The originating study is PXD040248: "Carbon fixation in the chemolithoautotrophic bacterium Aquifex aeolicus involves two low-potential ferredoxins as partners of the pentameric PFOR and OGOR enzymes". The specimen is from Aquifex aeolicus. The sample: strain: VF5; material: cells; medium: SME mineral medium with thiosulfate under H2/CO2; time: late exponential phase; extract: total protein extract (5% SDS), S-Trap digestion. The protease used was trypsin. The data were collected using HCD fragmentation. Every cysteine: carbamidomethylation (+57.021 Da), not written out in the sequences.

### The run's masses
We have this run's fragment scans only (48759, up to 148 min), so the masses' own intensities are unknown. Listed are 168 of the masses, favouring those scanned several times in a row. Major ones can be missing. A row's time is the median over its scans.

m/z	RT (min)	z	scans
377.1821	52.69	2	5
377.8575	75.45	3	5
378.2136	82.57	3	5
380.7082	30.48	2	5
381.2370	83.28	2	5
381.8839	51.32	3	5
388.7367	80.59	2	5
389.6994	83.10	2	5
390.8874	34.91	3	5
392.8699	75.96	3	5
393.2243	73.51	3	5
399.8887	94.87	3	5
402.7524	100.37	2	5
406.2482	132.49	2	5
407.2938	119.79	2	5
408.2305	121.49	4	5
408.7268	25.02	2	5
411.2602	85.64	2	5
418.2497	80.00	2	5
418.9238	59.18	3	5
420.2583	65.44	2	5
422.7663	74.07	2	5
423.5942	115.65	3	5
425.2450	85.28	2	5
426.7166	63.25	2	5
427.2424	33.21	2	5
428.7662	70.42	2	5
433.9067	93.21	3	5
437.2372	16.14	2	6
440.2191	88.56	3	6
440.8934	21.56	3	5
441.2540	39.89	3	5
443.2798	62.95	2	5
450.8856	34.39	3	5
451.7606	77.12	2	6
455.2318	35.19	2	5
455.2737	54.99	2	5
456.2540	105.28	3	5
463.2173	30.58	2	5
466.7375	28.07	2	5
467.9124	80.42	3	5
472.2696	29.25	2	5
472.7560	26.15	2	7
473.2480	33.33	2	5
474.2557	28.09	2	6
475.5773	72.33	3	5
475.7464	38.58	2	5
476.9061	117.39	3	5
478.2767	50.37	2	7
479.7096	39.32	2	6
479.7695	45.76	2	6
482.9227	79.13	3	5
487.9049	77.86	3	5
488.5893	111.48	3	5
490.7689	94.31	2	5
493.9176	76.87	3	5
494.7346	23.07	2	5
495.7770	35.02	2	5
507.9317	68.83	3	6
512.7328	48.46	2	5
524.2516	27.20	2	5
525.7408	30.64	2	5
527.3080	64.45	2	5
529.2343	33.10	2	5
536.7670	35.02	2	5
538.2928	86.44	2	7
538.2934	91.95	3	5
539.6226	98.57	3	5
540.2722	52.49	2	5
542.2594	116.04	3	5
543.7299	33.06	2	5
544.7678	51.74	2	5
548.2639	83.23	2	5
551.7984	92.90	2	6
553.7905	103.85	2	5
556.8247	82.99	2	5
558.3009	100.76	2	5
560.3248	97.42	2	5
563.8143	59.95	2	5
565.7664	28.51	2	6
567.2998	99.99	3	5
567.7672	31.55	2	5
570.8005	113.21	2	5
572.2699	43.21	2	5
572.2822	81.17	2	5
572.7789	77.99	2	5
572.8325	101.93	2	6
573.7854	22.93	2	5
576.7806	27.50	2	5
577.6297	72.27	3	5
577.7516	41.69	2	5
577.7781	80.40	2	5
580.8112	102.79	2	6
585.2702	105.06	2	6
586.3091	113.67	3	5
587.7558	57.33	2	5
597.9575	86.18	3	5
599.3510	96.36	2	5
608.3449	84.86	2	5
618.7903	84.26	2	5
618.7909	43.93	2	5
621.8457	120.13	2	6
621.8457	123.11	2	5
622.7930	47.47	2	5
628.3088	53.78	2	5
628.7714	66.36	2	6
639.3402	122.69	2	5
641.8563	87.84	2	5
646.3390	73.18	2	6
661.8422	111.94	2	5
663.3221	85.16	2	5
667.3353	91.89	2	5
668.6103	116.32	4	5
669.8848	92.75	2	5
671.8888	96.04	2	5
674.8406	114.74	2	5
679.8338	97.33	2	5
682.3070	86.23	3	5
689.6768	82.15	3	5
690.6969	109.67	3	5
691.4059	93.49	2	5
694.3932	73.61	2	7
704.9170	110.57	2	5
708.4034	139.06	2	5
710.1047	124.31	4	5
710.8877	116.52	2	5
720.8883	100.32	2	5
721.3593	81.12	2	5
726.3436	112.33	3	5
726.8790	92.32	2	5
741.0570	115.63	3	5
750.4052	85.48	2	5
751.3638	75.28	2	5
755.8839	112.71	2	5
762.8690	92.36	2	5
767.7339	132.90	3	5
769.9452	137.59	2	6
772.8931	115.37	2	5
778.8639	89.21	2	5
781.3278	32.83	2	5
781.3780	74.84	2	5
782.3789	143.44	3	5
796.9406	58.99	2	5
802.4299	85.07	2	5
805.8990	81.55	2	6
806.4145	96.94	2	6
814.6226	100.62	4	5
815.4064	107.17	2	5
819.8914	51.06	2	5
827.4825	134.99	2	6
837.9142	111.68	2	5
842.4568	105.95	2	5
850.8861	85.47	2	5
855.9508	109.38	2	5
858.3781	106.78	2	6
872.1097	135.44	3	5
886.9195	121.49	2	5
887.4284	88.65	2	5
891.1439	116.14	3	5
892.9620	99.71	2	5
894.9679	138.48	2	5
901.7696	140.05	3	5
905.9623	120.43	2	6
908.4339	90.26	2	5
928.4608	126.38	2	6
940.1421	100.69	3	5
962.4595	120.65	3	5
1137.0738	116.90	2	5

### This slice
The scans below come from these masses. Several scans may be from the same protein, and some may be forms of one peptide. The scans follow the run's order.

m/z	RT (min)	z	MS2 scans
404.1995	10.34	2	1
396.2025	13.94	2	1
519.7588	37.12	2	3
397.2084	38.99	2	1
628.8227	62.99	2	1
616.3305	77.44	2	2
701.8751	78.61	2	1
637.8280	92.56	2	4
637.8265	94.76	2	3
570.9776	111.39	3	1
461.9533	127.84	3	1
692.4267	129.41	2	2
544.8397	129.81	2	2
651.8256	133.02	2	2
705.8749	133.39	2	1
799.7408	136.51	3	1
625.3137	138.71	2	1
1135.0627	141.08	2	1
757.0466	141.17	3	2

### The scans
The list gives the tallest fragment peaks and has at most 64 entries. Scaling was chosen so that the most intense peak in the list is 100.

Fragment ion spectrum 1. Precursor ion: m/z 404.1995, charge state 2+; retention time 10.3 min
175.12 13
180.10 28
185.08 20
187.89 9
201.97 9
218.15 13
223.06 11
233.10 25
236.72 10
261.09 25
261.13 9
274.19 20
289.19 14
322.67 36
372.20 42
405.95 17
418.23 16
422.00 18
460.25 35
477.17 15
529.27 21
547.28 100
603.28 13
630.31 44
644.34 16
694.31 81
Identified fragments:
ion	m/z
y2	218.15
b2	261.13
y3	289.19
parent-64^2+	372.20
y4	418.23
int. M[Oxidation]EEA	477.17
y5-18	529.27
y6-64	630.31
y6	694.31
Peptide: IM[Oxidation]EEAAK, probability 99%

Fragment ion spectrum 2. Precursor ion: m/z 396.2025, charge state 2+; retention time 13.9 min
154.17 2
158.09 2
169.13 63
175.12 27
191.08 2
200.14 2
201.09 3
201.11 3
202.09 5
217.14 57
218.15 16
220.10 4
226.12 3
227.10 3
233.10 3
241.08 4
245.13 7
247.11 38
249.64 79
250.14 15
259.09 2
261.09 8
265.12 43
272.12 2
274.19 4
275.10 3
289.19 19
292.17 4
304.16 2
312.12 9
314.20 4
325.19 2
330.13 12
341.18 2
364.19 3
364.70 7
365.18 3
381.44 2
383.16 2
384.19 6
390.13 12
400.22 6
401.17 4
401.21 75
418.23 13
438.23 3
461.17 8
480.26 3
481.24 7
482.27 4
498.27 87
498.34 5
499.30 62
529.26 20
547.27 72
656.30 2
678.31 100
Against scan 1, this peptide measures about 15.99 Da lighter. The peaks in common include that scan's y2, y3 and y4. Moved by the same mass: scan 1's b2 to 245.13, y6 to 678.31.
Identified fragments:
ion	m/z
y2-18	200.14
a2	217.14
y2	218.15
b2	245.13
int. EAA	272.12
y3	289.19
int. EEA-18	312.12
int. EEA	330.13
int. MEE	390.13
y4-18	400.22
int. EEAA	401.17
y4	418.23
int. MEEA	461.17
y5-18	529.26
y5	547.27
y6	678.31
Peptide: IMEEAAK, probability 99%

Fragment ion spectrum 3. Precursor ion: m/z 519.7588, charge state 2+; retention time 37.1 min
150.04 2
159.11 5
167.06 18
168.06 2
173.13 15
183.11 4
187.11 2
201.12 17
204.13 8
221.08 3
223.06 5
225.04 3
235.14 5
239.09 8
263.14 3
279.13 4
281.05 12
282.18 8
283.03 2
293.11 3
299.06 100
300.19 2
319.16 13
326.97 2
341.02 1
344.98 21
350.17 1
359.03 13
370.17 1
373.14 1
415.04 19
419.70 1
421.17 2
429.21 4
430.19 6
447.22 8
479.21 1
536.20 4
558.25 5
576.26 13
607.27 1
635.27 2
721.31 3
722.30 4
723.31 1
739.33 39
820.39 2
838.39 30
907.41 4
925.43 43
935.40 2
Identified fragments:
ion	m/z
a2	173.13
b2-18	183.11
y2-17	187.11
b2	201.12
y2	204.13
int. VY-28	235.14
int. VY	263.14
b3-18	282.18
int. YE	293.11
b3	300.19
y3	319.16
int. SVY	350.17
y6^2+	370.17
int. EQD	373.14
y7^2+	419.70
int. YEQ	421.17
y4-18	429.21
y4-17	430.19
y4	447.22
int. SVYE	479.21
int. YEQD	536.20
y5-18	558.25
y5	576.26
y6-18	721.31
y6-17	722.30
y6	739.33
y7-18	820.39
y7	838.39
y8-18	907.41
y8	925.43
Peptide: ISVYEQDGK, probability 99%

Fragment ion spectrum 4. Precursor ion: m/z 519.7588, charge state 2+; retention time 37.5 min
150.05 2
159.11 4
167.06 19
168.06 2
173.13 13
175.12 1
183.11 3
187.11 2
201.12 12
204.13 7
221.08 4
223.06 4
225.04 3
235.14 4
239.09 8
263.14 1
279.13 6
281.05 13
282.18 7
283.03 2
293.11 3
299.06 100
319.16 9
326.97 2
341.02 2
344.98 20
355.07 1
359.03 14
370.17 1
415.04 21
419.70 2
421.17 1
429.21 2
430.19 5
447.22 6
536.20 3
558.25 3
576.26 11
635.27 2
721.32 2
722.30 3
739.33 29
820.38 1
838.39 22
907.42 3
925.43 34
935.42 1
Same precursor as scan 3 and at about the same time. The peaks in common include scan 3's y3, y4, y5, y6, y6^2+, y7, y7^2+ and y8.
Identified fragments:
ion	m/z
a2	173.13
b2-18	183.11
y2-17	187.11
b2	201.12
y2	204.13
int. VY-28	235.14
int. VY	263.14
b3-18	282.18
int. YE	293.11
y3	319.16
y6^2+	370.17
y7^2+	419.70
int. YEQ	421.17
y4-18	429.21
y4-17	430.19
y4	447.22
int. YEQD	536.20
y5-18	558.25
y5	576.26
y6-18	721.32
y6-17	722.30
y6	739.33
y7-18	820.38
y7	838.39
y8-18	907.42
y8	925.43
Peptide: ISVYEQDGK, probability 99%

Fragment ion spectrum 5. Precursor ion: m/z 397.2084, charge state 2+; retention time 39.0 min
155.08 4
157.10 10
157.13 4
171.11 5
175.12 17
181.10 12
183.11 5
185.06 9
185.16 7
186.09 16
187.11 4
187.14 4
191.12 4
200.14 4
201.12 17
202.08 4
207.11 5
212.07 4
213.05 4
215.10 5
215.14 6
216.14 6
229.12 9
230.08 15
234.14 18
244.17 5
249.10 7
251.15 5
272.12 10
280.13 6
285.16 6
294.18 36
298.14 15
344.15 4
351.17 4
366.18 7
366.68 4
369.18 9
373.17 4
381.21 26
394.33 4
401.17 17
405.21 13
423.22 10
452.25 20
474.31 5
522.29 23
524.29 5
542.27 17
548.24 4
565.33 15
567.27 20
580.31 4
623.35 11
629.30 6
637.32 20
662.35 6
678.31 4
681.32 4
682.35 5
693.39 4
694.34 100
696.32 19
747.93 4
Identified fragments:
ion	m/z
b2	157.10
b3	272.12
y2	294.18
int. DVE	344.15
int. GDVE	401.17
y3-18	405.21
y3	423.22
y4	522.29
y5	637.32
y6	694.34
Peptide: VGDVEFK, probability 99%

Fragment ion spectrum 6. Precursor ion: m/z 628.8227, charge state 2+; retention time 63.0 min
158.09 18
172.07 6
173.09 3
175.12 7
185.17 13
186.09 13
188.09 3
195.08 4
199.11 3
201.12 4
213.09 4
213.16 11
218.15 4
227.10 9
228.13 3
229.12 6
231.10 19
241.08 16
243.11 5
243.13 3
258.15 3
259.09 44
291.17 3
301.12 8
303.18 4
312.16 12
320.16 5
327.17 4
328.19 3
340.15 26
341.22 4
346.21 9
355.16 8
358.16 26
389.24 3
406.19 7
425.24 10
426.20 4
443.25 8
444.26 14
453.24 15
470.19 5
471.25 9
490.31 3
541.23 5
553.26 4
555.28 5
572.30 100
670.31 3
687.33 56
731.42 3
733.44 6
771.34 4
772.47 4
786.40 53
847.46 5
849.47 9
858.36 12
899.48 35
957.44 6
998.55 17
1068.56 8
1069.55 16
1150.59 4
Identified fragments:
ion	m/z
int. VL-28	185.17
int. PE-28	199.11
y2-17	201.12
int. DP	213.09
int. VL	213.16
y2	218.15
int. PE	227.10
int. EV	229.12
a2	231.10
b2-18	241.08
b2	259.09
int. VDP	312.16
b3-18	340.15
y3	346.21
int. PEQ	355.16
b3	358.16
int. LVDP	425.24
int. PEQA	426.20
a4	443.25
b4-18	453.24
int. DPEQ	470.19
b4	471.25
y5-17	555.28
y5	572.30
y6-17	670.31
y6	687.33
y7	786.40
y8	899.48
y9	998.55
Peptide: EEVLVDPEQAK, probability 99%

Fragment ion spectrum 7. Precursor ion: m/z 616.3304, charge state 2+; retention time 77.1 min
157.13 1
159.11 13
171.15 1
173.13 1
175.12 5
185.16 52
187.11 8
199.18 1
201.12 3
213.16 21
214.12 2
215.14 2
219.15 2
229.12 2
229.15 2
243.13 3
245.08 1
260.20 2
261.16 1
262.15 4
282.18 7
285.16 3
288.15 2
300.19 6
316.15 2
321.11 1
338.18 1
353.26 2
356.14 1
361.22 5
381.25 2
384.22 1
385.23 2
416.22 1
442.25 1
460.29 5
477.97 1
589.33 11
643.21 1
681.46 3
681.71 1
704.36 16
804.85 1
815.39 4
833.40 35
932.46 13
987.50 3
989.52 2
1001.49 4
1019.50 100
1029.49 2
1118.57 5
Identified fragments:
ion	m/z
int. VS-28	159.11
y1	175.12
a2	185.16
int. VS	187.11
int. VE-28	201.12
b2	213.16
int. VE	229.12
int. ED	245.08
y2	262.15
b3-18	282.18
b3	300.19
int. SVE	316.15
y3	361.22
b4-18	381.25
y4	460.29
y5	589.33
y6	704.36
y7-18	815.39
y7	833.40
y8	932.46
y9-18	1001.49
y9	1019.50
y10	1118.57
Peptide: LVSVEDEVVSR, probability 99%

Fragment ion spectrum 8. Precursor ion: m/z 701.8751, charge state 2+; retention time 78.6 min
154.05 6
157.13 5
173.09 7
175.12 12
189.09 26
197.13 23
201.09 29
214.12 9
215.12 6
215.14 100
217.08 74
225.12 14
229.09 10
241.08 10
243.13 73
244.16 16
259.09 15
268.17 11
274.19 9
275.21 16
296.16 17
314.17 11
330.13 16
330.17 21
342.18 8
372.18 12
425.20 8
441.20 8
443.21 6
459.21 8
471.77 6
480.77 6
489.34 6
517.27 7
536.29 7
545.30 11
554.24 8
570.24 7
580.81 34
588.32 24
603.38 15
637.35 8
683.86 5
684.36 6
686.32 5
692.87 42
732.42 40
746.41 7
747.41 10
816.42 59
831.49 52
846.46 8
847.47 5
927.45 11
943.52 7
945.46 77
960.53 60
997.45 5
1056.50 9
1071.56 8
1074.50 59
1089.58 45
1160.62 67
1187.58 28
Identified fragments:
ion	m/z
int. AE-28	173.09
int. AE	201.09
a2	215.14
b2-18	225.12
int. EE-18	241.08
b2	243.13
int. EE	259.09
y2	275.21
b3-18	296.16
b3	314.17
int. AEE	330.13
b4-18	425.20
b4	443.21
y8-18^2+	471.77
y8^2+	480.77
y4	489.34
y9-18^2+	536.29
y9^2+	545.30
b5-18	554.24
y10^2+	580.81
y5	603.38
y11^2+	637.35
parent-18^2+	692.87
y6	732.42
y7	831.49
y8-17	943.52
y8	960.53
b9-18	997.45
y9-18	1071.56
y9	1089.58
y10	1160.62
Peptide: ELAEEVENTIKK, probability 99%
Probable co-eluting peptide: SELEEIDANEVR, charge 2, m/z 702.34; its peaks: y1 175.12, b2 217.08, y2 274.19, b3 330.17, b4 459.21, y4 517.27, y7 816.42, y8 945.46, y9 1074.50, y10 1187.58

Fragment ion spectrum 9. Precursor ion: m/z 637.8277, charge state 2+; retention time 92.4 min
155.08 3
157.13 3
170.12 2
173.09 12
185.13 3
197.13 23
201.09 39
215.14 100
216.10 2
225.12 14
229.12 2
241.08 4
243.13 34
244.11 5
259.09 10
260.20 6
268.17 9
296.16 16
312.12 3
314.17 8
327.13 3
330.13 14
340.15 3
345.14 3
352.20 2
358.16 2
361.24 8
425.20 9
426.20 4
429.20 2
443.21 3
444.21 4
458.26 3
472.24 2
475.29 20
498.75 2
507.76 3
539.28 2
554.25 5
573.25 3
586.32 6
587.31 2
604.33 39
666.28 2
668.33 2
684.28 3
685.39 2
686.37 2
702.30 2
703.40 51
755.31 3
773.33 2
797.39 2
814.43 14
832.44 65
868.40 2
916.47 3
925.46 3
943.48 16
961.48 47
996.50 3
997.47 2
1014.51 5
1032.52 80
Relative to scan 8, the neutral mass is about 128.09 Da lighter. The peaks in common include that scan's b2, b3 and b4. Moved by the same mass: that scan's y4 to 361.24 (y3 here), y5 to 475.29 (y4 here), y6 to 604.33 (y5 here), y7 to 703.40 (y6 here), y8 to 832.44 (y7 here).
Identified fragments:
ion	m/z
int. LA-28	157.13
int. AE-28	173.09
int. LA	185.13
int. AE	201.09
a2	215.14
int. NT	216.10
b2-18	225.12
int. EV	229.12
int. EE-18	241.08
b2	243.13
int. EE	259.09
y2	260.20
b3-18	296.16
int. AEE-18	312.12
b3	314.17
int. ENT-18	327.13
int. AEE	330.13
int. EEV-18	340.15
int. ENT	345.14
y6^2+	352.20
int. EEV	358.16
y3	361.24
b4-18	425.20
int. AEEV	429.20
b4	443.21
int. VENT	444.21
y4-17	458.26
y8-18^2+	472.24
y4	475.29
y9-18^2+	507.76
b5-18	554.25
y5-18	586.32
y5	604.33
y6-18	685.39
y6-17	686.37
y6	703.40
y7-18	814.43
y7	832.44
y8-18	943.48
y8	961.48
y9-18	1014.51
y9	1032.52
Peptide: ELAEEVENTIK, probability 99%

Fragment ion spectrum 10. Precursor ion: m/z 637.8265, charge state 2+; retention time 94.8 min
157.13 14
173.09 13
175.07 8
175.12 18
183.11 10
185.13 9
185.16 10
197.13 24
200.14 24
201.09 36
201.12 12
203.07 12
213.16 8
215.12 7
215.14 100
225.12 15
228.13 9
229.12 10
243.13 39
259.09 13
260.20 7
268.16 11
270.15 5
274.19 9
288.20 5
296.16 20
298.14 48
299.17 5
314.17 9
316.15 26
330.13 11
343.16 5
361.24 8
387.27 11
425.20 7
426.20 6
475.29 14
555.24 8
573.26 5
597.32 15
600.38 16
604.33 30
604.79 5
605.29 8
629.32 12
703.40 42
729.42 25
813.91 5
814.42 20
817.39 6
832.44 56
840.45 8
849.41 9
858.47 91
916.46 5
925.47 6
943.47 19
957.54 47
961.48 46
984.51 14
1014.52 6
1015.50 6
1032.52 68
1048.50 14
The same precursor as scan 9, but 2 min later. The peaks in common include scan 9's y2, y3, y4, y5, y6, y7, y8 and y9.
Identified fragments:
ion	m/z
int. LA-28	157.13
int. AE-28	173.09
int. LA	185.13
int. AE	201.09
int. EV-28	201.12
a2	215.14
b2-18	225.12
int. EV	229.12
b2	243.13
int. EE	259.09
y2	260.20
b3-18	296.16
b3	314.17
int. AEE	330.13
int. VEN	343.16
y3	361.24
b4-18	425.20
y4	475.29
y5	604.33
parent-17^2+	629.32
y6	703.40
y7-18	814.42
y7	832.44
y8-18	943.47
y8	961.48
y9-17	1015.50
y9	1032.52
Peptide: ELAEEVENTIK, probability 99%

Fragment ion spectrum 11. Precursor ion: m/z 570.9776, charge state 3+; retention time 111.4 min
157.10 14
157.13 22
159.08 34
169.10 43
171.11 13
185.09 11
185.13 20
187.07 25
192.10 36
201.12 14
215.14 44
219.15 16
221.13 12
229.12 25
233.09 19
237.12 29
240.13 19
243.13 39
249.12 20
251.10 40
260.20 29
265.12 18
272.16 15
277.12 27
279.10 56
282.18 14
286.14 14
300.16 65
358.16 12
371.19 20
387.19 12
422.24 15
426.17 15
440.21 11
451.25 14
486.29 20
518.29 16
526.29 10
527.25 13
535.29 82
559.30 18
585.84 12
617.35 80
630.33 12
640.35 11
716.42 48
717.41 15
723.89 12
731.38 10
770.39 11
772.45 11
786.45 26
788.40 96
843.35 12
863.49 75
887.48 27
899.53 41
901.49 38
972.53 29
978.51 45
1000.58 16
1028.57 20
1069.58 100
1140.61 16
Identified fragments:
ion	m/z
b2	159.08
int. APA	240.13
b3	272.16
int. LAP	282.18
int. GID	286.14
int. IDA	300.16
int. DALA	371.19
b4	387.19
y4	422.24
b5-18	440.21
y9^2+	451.25
y16^3+	518.29
y11-18^2+	526.29
y11^2+	535.29
y5	559.30
y6	630.33
y7	731.38
y8-18	770.39
y8	788.40
y9	901.49
y10	972.53
y11	1069.58
y12	1140.61
Peptide: TGIDALAPAIGTAHGAFK, probability 99%

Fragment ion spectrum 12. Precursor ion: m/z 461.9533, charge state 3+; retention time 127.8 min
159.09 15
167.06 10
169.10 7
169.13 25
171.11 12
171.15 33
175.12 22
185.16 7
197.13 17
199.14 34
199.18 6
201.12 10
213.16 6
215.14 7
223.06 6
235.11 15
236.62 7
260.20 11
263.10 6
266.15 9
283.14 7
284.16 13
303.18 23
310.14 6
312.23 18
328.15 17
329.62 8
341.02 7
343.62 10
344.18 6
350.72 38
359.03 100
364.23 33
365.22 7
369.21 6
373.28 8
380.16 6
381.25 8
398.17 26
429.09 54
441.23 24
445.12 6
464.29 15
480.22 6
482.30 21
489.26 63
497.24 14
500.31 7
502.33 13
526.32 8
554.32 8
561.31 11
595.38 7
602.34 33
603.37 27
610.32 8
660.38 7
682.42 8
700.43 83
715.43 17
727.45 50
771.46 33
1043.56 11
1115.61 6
Identified fragments:
ion	m/z
a2	171.15
b2	199.14
y2	260.20
int. PTE-18	310.14
b3	312.23
int. PTE	328.15
int. TEL	344.18
y6^2+	350.72
y3	373.28
b4-18	381.25
int. PTEL	441.23
b5-18	482.30
b5	500.31
y4	502.33
int. PTELL	554.32
b6-18	595.38
y5	603.37
y6-18	682.42
y6	700.43
y7	771.46
Peptide: VVLSTIAPTELLK, probability 99%

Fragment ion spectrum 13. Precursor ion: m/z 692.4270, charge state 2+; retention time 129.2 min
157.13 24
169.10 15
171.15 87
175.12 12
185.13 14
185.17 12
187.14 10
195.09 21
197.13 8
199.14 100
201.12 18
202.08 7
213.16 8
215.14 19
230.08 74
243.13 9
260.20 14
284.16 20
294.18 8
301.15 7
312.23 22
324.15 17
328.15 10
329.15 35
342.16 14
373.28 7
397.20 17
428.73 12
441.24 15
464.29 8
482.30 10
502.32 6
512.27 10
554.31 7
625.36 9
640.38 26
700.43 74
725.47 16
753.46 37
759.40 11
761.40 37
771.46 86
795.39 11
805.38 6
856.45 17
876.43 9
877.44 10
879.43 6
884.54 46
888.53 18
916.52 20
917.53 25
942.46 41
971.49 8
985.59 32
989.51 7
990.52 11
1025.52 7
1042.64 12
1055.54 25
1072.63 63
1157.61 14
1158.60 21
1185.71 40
Same neutral mass as scan 12, at another charge. Shared peaks include that scan's b2, b3, y2, y3, y4, y6 and y7.
Identified fragments:
ion	m/z
int. IA-28	157.13
int. AP	169.10
a2	171.15
int. IA	185.13
int. VL-28	185.17
int. TI-28	187.14
int. TI-18	197.13
b2	199.14
int. LS	201.12
int. VL	213.16
int. TI	215.14
int. EL	243.13
y2	260.20
b3	312.23
int. PTE	328.15
y3	373.28
int. PTEL	441.24
b5-18	482.30
y4	502.32
y6	700.43
y7	771.46
y8	884.54
y9	985.59
y10	1072.63
y11	1185.71
Peptide: VVLSTIAPTELLK, probability 99%
Probable co-eluting peptide: RLAELGIYPAIDPLESTSK, charge 3, m/z 691.71; its peaks: b6 640.38, b7 753.46, y7 761.40, y8 876.43, b8 916.52, y9 989.51, y11 1157.61

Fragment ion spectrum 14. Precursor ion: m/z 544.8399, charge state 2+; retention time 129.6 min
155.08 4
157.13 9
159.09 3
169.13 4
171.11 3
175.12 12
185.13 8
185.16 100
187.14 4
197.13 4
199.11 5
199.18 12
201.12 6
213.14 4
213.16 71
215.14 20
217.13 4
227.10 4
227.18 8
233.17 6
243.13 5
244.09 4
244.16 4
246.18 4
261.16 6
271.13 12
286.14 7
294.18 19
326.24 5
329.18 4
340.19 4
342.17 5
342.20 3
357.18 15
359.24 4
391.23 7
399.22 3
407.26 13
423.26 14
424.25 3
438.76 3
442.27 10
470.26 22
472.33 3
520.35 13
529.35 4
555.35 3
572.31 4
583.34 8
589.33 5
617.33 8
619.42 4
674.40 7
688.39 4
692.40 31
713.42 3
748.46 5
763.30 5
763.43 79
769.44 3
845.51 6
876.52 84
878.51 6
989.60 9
Identified fragments:
ion	m/z
int. IA-28	157.13
int. IA	185.13
a2	185.16
int. LI-28	199.18
b2	213.16
int. LI	227.18
int. LF-28	233.17
int. AGD	244.09
int. LF	261.16
int. GDL	286.14
y2	294.18
b3	326.24
int. DLL	342.20
int. IAGD	357.18
int. GDLL	399.22
y3	407.26
y8^2+	438.76
y4	520.35
y6	692.40
y7	763.43
y8	876.52
y9	989.60
Peptide: VLIAGDLLFK, probability 99%

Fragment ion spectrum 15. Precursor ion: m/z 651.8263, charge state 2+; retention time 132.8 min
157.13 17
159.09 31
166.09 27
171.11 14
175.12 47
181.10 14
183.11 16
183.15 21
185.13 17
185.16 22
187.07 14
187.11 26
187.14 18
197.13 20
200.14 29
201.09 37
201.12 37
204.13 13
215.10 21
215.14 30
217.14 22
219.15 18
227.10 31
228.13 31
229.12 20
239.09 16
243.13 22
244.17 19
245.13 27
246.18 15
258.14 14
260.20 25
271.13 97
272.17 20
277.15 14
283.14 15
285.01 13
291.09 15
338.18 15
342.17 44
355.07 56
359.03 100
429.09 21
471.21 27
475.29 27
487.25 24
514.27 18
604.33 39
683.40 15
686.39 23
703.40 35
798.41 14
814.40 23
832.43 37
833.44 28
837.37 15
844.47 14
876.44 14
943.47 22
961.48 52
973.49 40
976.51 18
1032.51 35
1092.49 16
Relative to scan 9, the neutral mass is about 28.00 Da heavier. Shared peaks include that scan's y2, y4, y5, y6, y7, y8 and y9. Shifted by that mass: that scan's b2 to 271.13, b3 to 342.17, b4 to 471.21.
Identified fragments:
ion	m/z
a2	243.13
y2	260.20
b2	271.13
b3	342.17
b4	471.21
y4	475.29
y5	604.33
y6	703.40
y7	832.43
y8-18	943.47
y8	961.48
y9	1032.51
Peptide: [Formyl]-ELAEEVENTIK, probability 90%

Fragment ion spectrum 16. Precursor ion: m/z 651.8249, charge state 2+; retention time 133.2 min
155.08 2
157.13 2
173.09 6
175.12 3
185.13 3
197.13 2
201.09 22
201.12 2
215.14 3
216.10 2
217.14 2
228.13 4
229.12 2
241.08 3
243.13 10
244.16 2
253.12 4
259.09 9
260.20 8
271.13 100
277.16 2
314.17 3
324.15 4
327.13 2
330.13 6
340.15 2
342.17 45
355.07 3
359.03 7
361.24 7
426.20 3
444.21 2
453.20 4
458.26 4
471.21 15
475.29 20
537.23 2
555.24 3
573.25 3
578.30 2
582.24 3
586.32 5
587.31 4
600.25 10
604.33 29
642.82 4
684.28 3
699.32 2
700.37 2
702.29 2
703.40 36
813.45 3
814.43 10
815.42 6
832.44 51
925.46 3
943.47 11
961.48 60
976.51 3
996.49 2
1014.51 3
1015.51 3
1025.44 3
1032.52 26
Same precursor as scan 15 and at about the same time. Recurring here: that scan's b4, y2, y4, y5, y6, y7, y8 and y9.
Identified fragments:
ion	m/z
int. LA-28	157.13
int. AE-28	173.09
int. LA	185.13
int. TI-18	197.13
int. AE	201.09
int. EV-28	201.12
int. TI	215.14
int. NT	216.10
int. EV	229.12
int. EE-18	241.08
a2	243.13
b2-18	253.12
int. EE	259.09
y2	260.20
b2	271.13
a3	314.17
b3-18	324.15
int. AEE	330.13
b3	342.17
y3	361.24
int. VENT	444.21
b4-18	453.20
y4-17	458.26
b4	471.21
y4	475.29
b5-18	582.24
y5-18	586.32
y5-17	587.31
b5	600.25
y5	604.33
parent-18^2+	642.82
b6	699.32
y6	703.40
y7-18	814.43
y7-17	815.42
y7	832.44
y8-18	943.47
y8	961.48
y9-18	1014.51
y9-18 isotope	1015.51
b9-18	1025.44
y9	1032.52
Peptide: [Formyl]-ELAEEVENTIK, probability 90%

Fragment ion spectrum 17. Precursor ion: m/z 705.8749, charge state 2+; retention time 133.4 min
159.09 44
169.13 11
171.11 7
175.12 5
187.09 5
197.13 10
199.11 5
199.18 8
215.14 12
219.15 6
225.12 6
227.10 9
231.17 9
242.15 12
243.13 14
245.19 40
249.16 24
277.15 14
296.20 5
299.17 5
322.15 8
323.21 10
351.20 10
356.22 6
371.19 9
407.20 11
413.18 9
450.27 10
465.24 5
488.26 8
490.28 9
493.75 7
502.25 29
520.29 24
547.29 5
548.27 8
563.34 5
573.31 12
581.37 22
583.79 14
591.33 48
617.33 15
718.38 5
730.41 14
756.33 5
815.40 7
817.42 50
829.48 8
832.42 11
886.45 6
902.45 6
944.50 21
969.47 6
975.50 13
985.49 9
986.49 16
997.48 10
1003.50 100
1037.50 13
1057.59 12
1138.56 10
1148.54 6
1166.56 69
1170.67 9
Identified fragments: no ion series assigned
Peptide: unassigned

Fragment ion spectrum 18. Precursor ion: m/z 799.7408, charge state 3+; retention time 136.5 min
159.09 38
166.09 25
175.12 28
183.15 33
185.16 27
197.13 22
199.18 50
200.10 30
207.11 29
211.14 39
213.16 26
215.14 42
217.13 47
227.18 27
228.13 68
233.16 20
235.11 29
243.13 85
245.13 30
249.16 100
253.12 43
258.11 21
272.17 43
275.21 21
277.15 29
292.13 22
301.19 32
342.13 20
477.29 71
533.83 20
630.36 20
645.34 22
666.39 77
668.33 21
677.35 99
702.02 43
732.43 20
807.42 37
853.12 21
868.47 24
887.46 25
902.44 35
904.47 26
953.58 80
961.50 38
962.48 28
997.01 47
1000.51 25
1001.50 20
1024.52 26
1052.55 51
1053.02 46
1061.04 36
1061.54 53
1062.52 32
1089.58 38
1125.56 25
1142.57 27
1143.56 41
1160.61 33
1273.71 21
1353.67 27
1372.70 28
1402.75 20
Relative to scan 8, this peptide measures about 994.46 Da heavier. Recurring here: scan 8's y2, y6, y9 and y10.
Identified fragments:
ion	m/z
a2	249.16
y2	275.21
b2	277.15
y6	732.43
y16^2+	961.50
y17^2+	997.01
b18-18^2+	1053.02
y18^2+	1061.04
y18^2+ isotope	1061.54
y9	1089.58
y19^2+	1142.57
y10	1160.61
y11	1273.71
y12	1402.75
Peptide: LYQADEFKELAEEVENTIKK, probability 99%

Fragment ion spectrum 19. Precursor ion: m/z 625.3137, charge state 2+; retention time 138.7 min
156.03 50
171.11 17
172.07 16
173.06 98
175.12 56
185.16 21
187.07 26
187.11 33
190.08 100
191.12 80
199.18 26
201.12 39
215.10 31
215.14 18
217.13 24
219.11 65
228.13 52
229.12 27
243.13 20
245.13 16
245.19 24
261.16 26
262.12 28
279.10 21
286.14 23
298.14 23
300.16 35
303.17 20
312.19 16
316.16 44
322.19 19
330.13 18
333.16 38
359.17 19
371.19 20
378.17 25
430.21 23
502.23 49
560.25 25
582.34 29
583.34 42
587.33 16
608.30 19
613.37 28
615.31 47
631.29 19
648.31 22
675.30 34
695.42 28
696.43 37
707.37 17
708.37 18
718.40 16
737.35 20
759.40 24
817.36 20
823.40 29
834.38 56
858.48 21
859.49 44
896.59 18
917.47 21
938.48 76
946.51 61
Identified fragments:
ion	m/z
y2-18	172.07
y2-17	173.06
y2	190.08
a2	191.12
b2	219.11
y3-17	286.14
int. GEL	300.16
y3	303.17
int. PFA	316.16
b3	333.16
int. FNP	359.17
int. AGEL	371.19
b4	430.21
int. PFAGE	502.23
b5-17	560.25
b6-17	631.29
b6	648.31
b8-17	817.36
b8	834.38
y9	917.47
Peptide: AFNPFAGELLNG, probability 99%

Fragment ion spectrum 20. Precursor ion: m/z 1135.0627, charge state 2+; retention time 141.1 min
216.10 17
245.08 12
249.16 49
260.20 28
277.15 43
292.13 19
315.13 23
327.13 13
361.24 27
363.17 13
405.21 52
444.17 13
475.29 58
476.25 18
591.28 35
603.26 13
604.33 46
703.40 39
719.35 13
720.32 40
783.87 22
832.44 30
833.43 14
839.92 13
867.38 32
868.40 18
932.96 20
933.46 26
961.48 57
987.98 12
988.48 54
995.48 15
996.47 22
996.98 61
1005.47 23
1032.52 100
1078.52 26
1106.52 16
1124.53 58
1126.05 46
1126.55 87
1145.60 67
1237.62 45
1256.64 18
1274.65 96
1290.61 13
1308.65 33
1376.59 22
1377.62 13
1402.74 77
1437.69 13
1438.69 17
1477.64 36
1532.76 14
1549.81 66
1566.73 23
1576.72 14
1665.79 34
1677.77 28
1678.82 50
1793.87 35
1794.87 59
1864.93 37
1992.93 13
Against scan 18, this peptide measures about 128.09 Da lighter. Recurring here: that scan's b2. Shifted by that mass: that scan's y6 to 604.33 (y5 here), y9 to 961.48 (y8 here), y10 to 1032.52 (y9 here), y11 to 1145.60 (y10 here), y12 to 1274.65 (y11 here).
Identified fragments:
ion	m/z
int. NT	216.10
int. DE	245.08
a2	249.16
y2	260.20
b2	277.15
int. YQ	292.13
int. QAD	315.13
y3	361.24
int. YQA	363.17
b3	405.21
y4	475.29
b4	476.25
b5	591.28
y5	604.33
y6	703.40
b12^2+	719.35
b6	720.32
b13^2+	783.87
y7	832.44
y14^2+	839.92
b7	867.38
y16^2+	932.96
y16^2+ isotope	933.46
y8	961.48
y17-18^2+	987.98
y17-17^2+	988.48
b8	995.48
b17-18^2+	996.47
y17^2+	996.98
b17^2+	1005.47
y9	1032.52
y18^2+	1078.52
b9-18	1106.52
b9	1124.53
parent-18^2+	1126.05
parent-17^2+	1126.55
y10	1145.60
b10	1237.62
y11-18	1256.64
y11	1274.65
b11	1308.65
y12	1402.74
b12	1437.69
b12 isotope	1438.69
y13-17	1532.76
y13	1549.81
b13	1566.73
b14	1665.79
y14	1678.82
y15	1793.87
b15	1794.87
y16	1864.93
b17-17	1992.93
Peptide: LYQADEFKELAEEVENTIK, probability 99%

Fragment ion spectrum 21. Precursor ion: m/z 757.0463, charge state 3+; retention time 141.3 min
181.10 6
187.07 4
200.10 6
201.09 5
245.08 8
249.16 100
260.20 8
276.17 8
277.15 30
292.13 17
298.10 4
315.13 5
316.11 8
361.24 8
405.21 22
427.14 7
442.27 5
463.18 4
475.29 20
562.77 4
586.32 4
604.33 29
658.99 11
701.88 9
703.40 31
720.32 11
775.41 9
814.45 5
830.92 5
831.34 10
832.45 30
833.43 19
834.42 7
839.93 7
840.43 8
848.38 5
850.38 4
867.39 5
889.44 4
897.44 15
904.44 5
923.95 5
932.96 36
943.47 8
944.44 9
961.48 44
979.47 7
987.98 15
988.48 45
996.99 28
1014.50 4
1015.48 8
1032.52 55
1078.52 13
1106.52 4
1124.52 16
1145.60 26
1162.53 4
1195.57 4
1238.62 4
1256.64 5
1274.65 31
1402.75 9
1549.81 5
The same neutral mass as scan 20, at another charge and at about the same time. Recurring here: that scan's y10, y11, y12, y13, y14^2+, y16^2+, y17^2+ and y18^2+.
Identified fragments:
ion	m/z
int. AD	187.07
int. QA	200.10
int. AE	201.09
int. DE	245.08
a2	249.16
y2	260.20
int. FK	276.17
b2	277.15
int. YQ	292.13
int. ADE-18	298.10
int. QAD	315.13
int. ADE	316.11
y3	361.24
b3	405.21
int. KELA	442.27
int. ADEF	463.18
y4	475.29
b9^2+	562.77
y5-18	586.32
y5	604.33
y12^2+	701.88
y6	703.40
b6	720.32
y13^2+	775.41
y14-18^2+	830.92
y7	832.45
y14^2+	839.93
y14^2+ isotope	840.43
b7	867.39
y15^2+	897.44
y16-18^2+	923.95
y16^2+	932.96
y8-18	943.47
y8	961.48
y17-18^2+	987.98
y17-17^2+	988.48
y17^2+	996.99
y9-18	1014.50
y9	1032.52
y18^2+	1078.52
b9-18	1106.52
b9	1124.52
y10	1145.60
y11-18	1256.64
y11	1274.65
y12	1402.75
y13	1549.81
Peptide: LYQADEFKELAEEVENTIK, probability 99%

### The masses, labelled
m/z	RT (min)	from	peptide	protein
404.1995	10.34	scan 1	IM[Oxidation]EEAAK	DUF302 domain-containing protein (O66857)
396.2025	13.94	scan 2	IMEEAAK	DUF302 domain-containing protein (O66857)
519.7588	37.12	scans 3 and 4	ISVYEQDGK	DUF302 domain-containing protein (O66857)
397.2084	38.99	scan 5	VGDVEFK	aq_2135
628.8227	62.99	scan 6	EEVLVDPEQAK	fba
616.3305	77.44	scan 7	LVSVEDEVVSR	fba
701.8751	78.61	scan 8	ELAEEVENTIKK	DUF302 domain-containing protein (O66857)
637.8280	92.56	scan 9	ELAEEVENTIK	DUF302 domain-containing protein (O66857)
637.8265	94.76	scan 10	ELAEEVENTIK	DUF302 domain-containing protein (O66857)
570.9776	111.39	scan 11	TGIDALAPAIGTAHGAFK	fba
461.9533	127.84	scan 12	VVLSTIAPTELLK	DUF302 domain-containing protein (O66857)
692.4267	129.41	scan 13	VVLSTIAPTELLK	DUF302 domain-containing protein (O66857)
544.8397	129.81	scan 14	VLIAGDLLFK	aq_2135
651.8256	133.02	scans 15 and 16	[Formyl]-ELAEEVENTIK	DUF302 domain-containing protein (O66857)
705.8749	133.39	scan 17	not assigned	-
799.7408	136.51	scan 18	LYQADEFKELAEEVENTIKK	DUF302 domain-containing protein (O66857)
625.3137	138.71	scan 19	AFNPFAGELLNG	aq_2135
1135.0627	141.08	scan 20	LYQADEFKELAEEVENTIK	DUF302 domain-containing protein (O66857)
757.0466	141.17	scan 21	LYQADEFKELAEEVENTIK	DUF302 domain-containing protein (O66857)

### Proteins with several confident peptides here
- Scans 1, 2, 3, 4, 8, 9, 10, 12, 13, 15, 16, 18, 20 and 21: 7 peptides of DUF302 domain-containing protein (aq_598, O66857). These scans cover residues 82-130 of its 130 residues.
- Scans 5, 14 and 19: 3 peptides of Uncharacterized protein aq_2135 (aq_2135, O67893). These scans cover residues 116-122, 143-152 and 200-211 of its 211 residues.
- Scans 6, 7 and 11: 3 peptides of Fructose-1,6-bisphosphate aldolase class II (fba, O67396). These scans cover residues 138-159 and 165-182 of its 310 residues.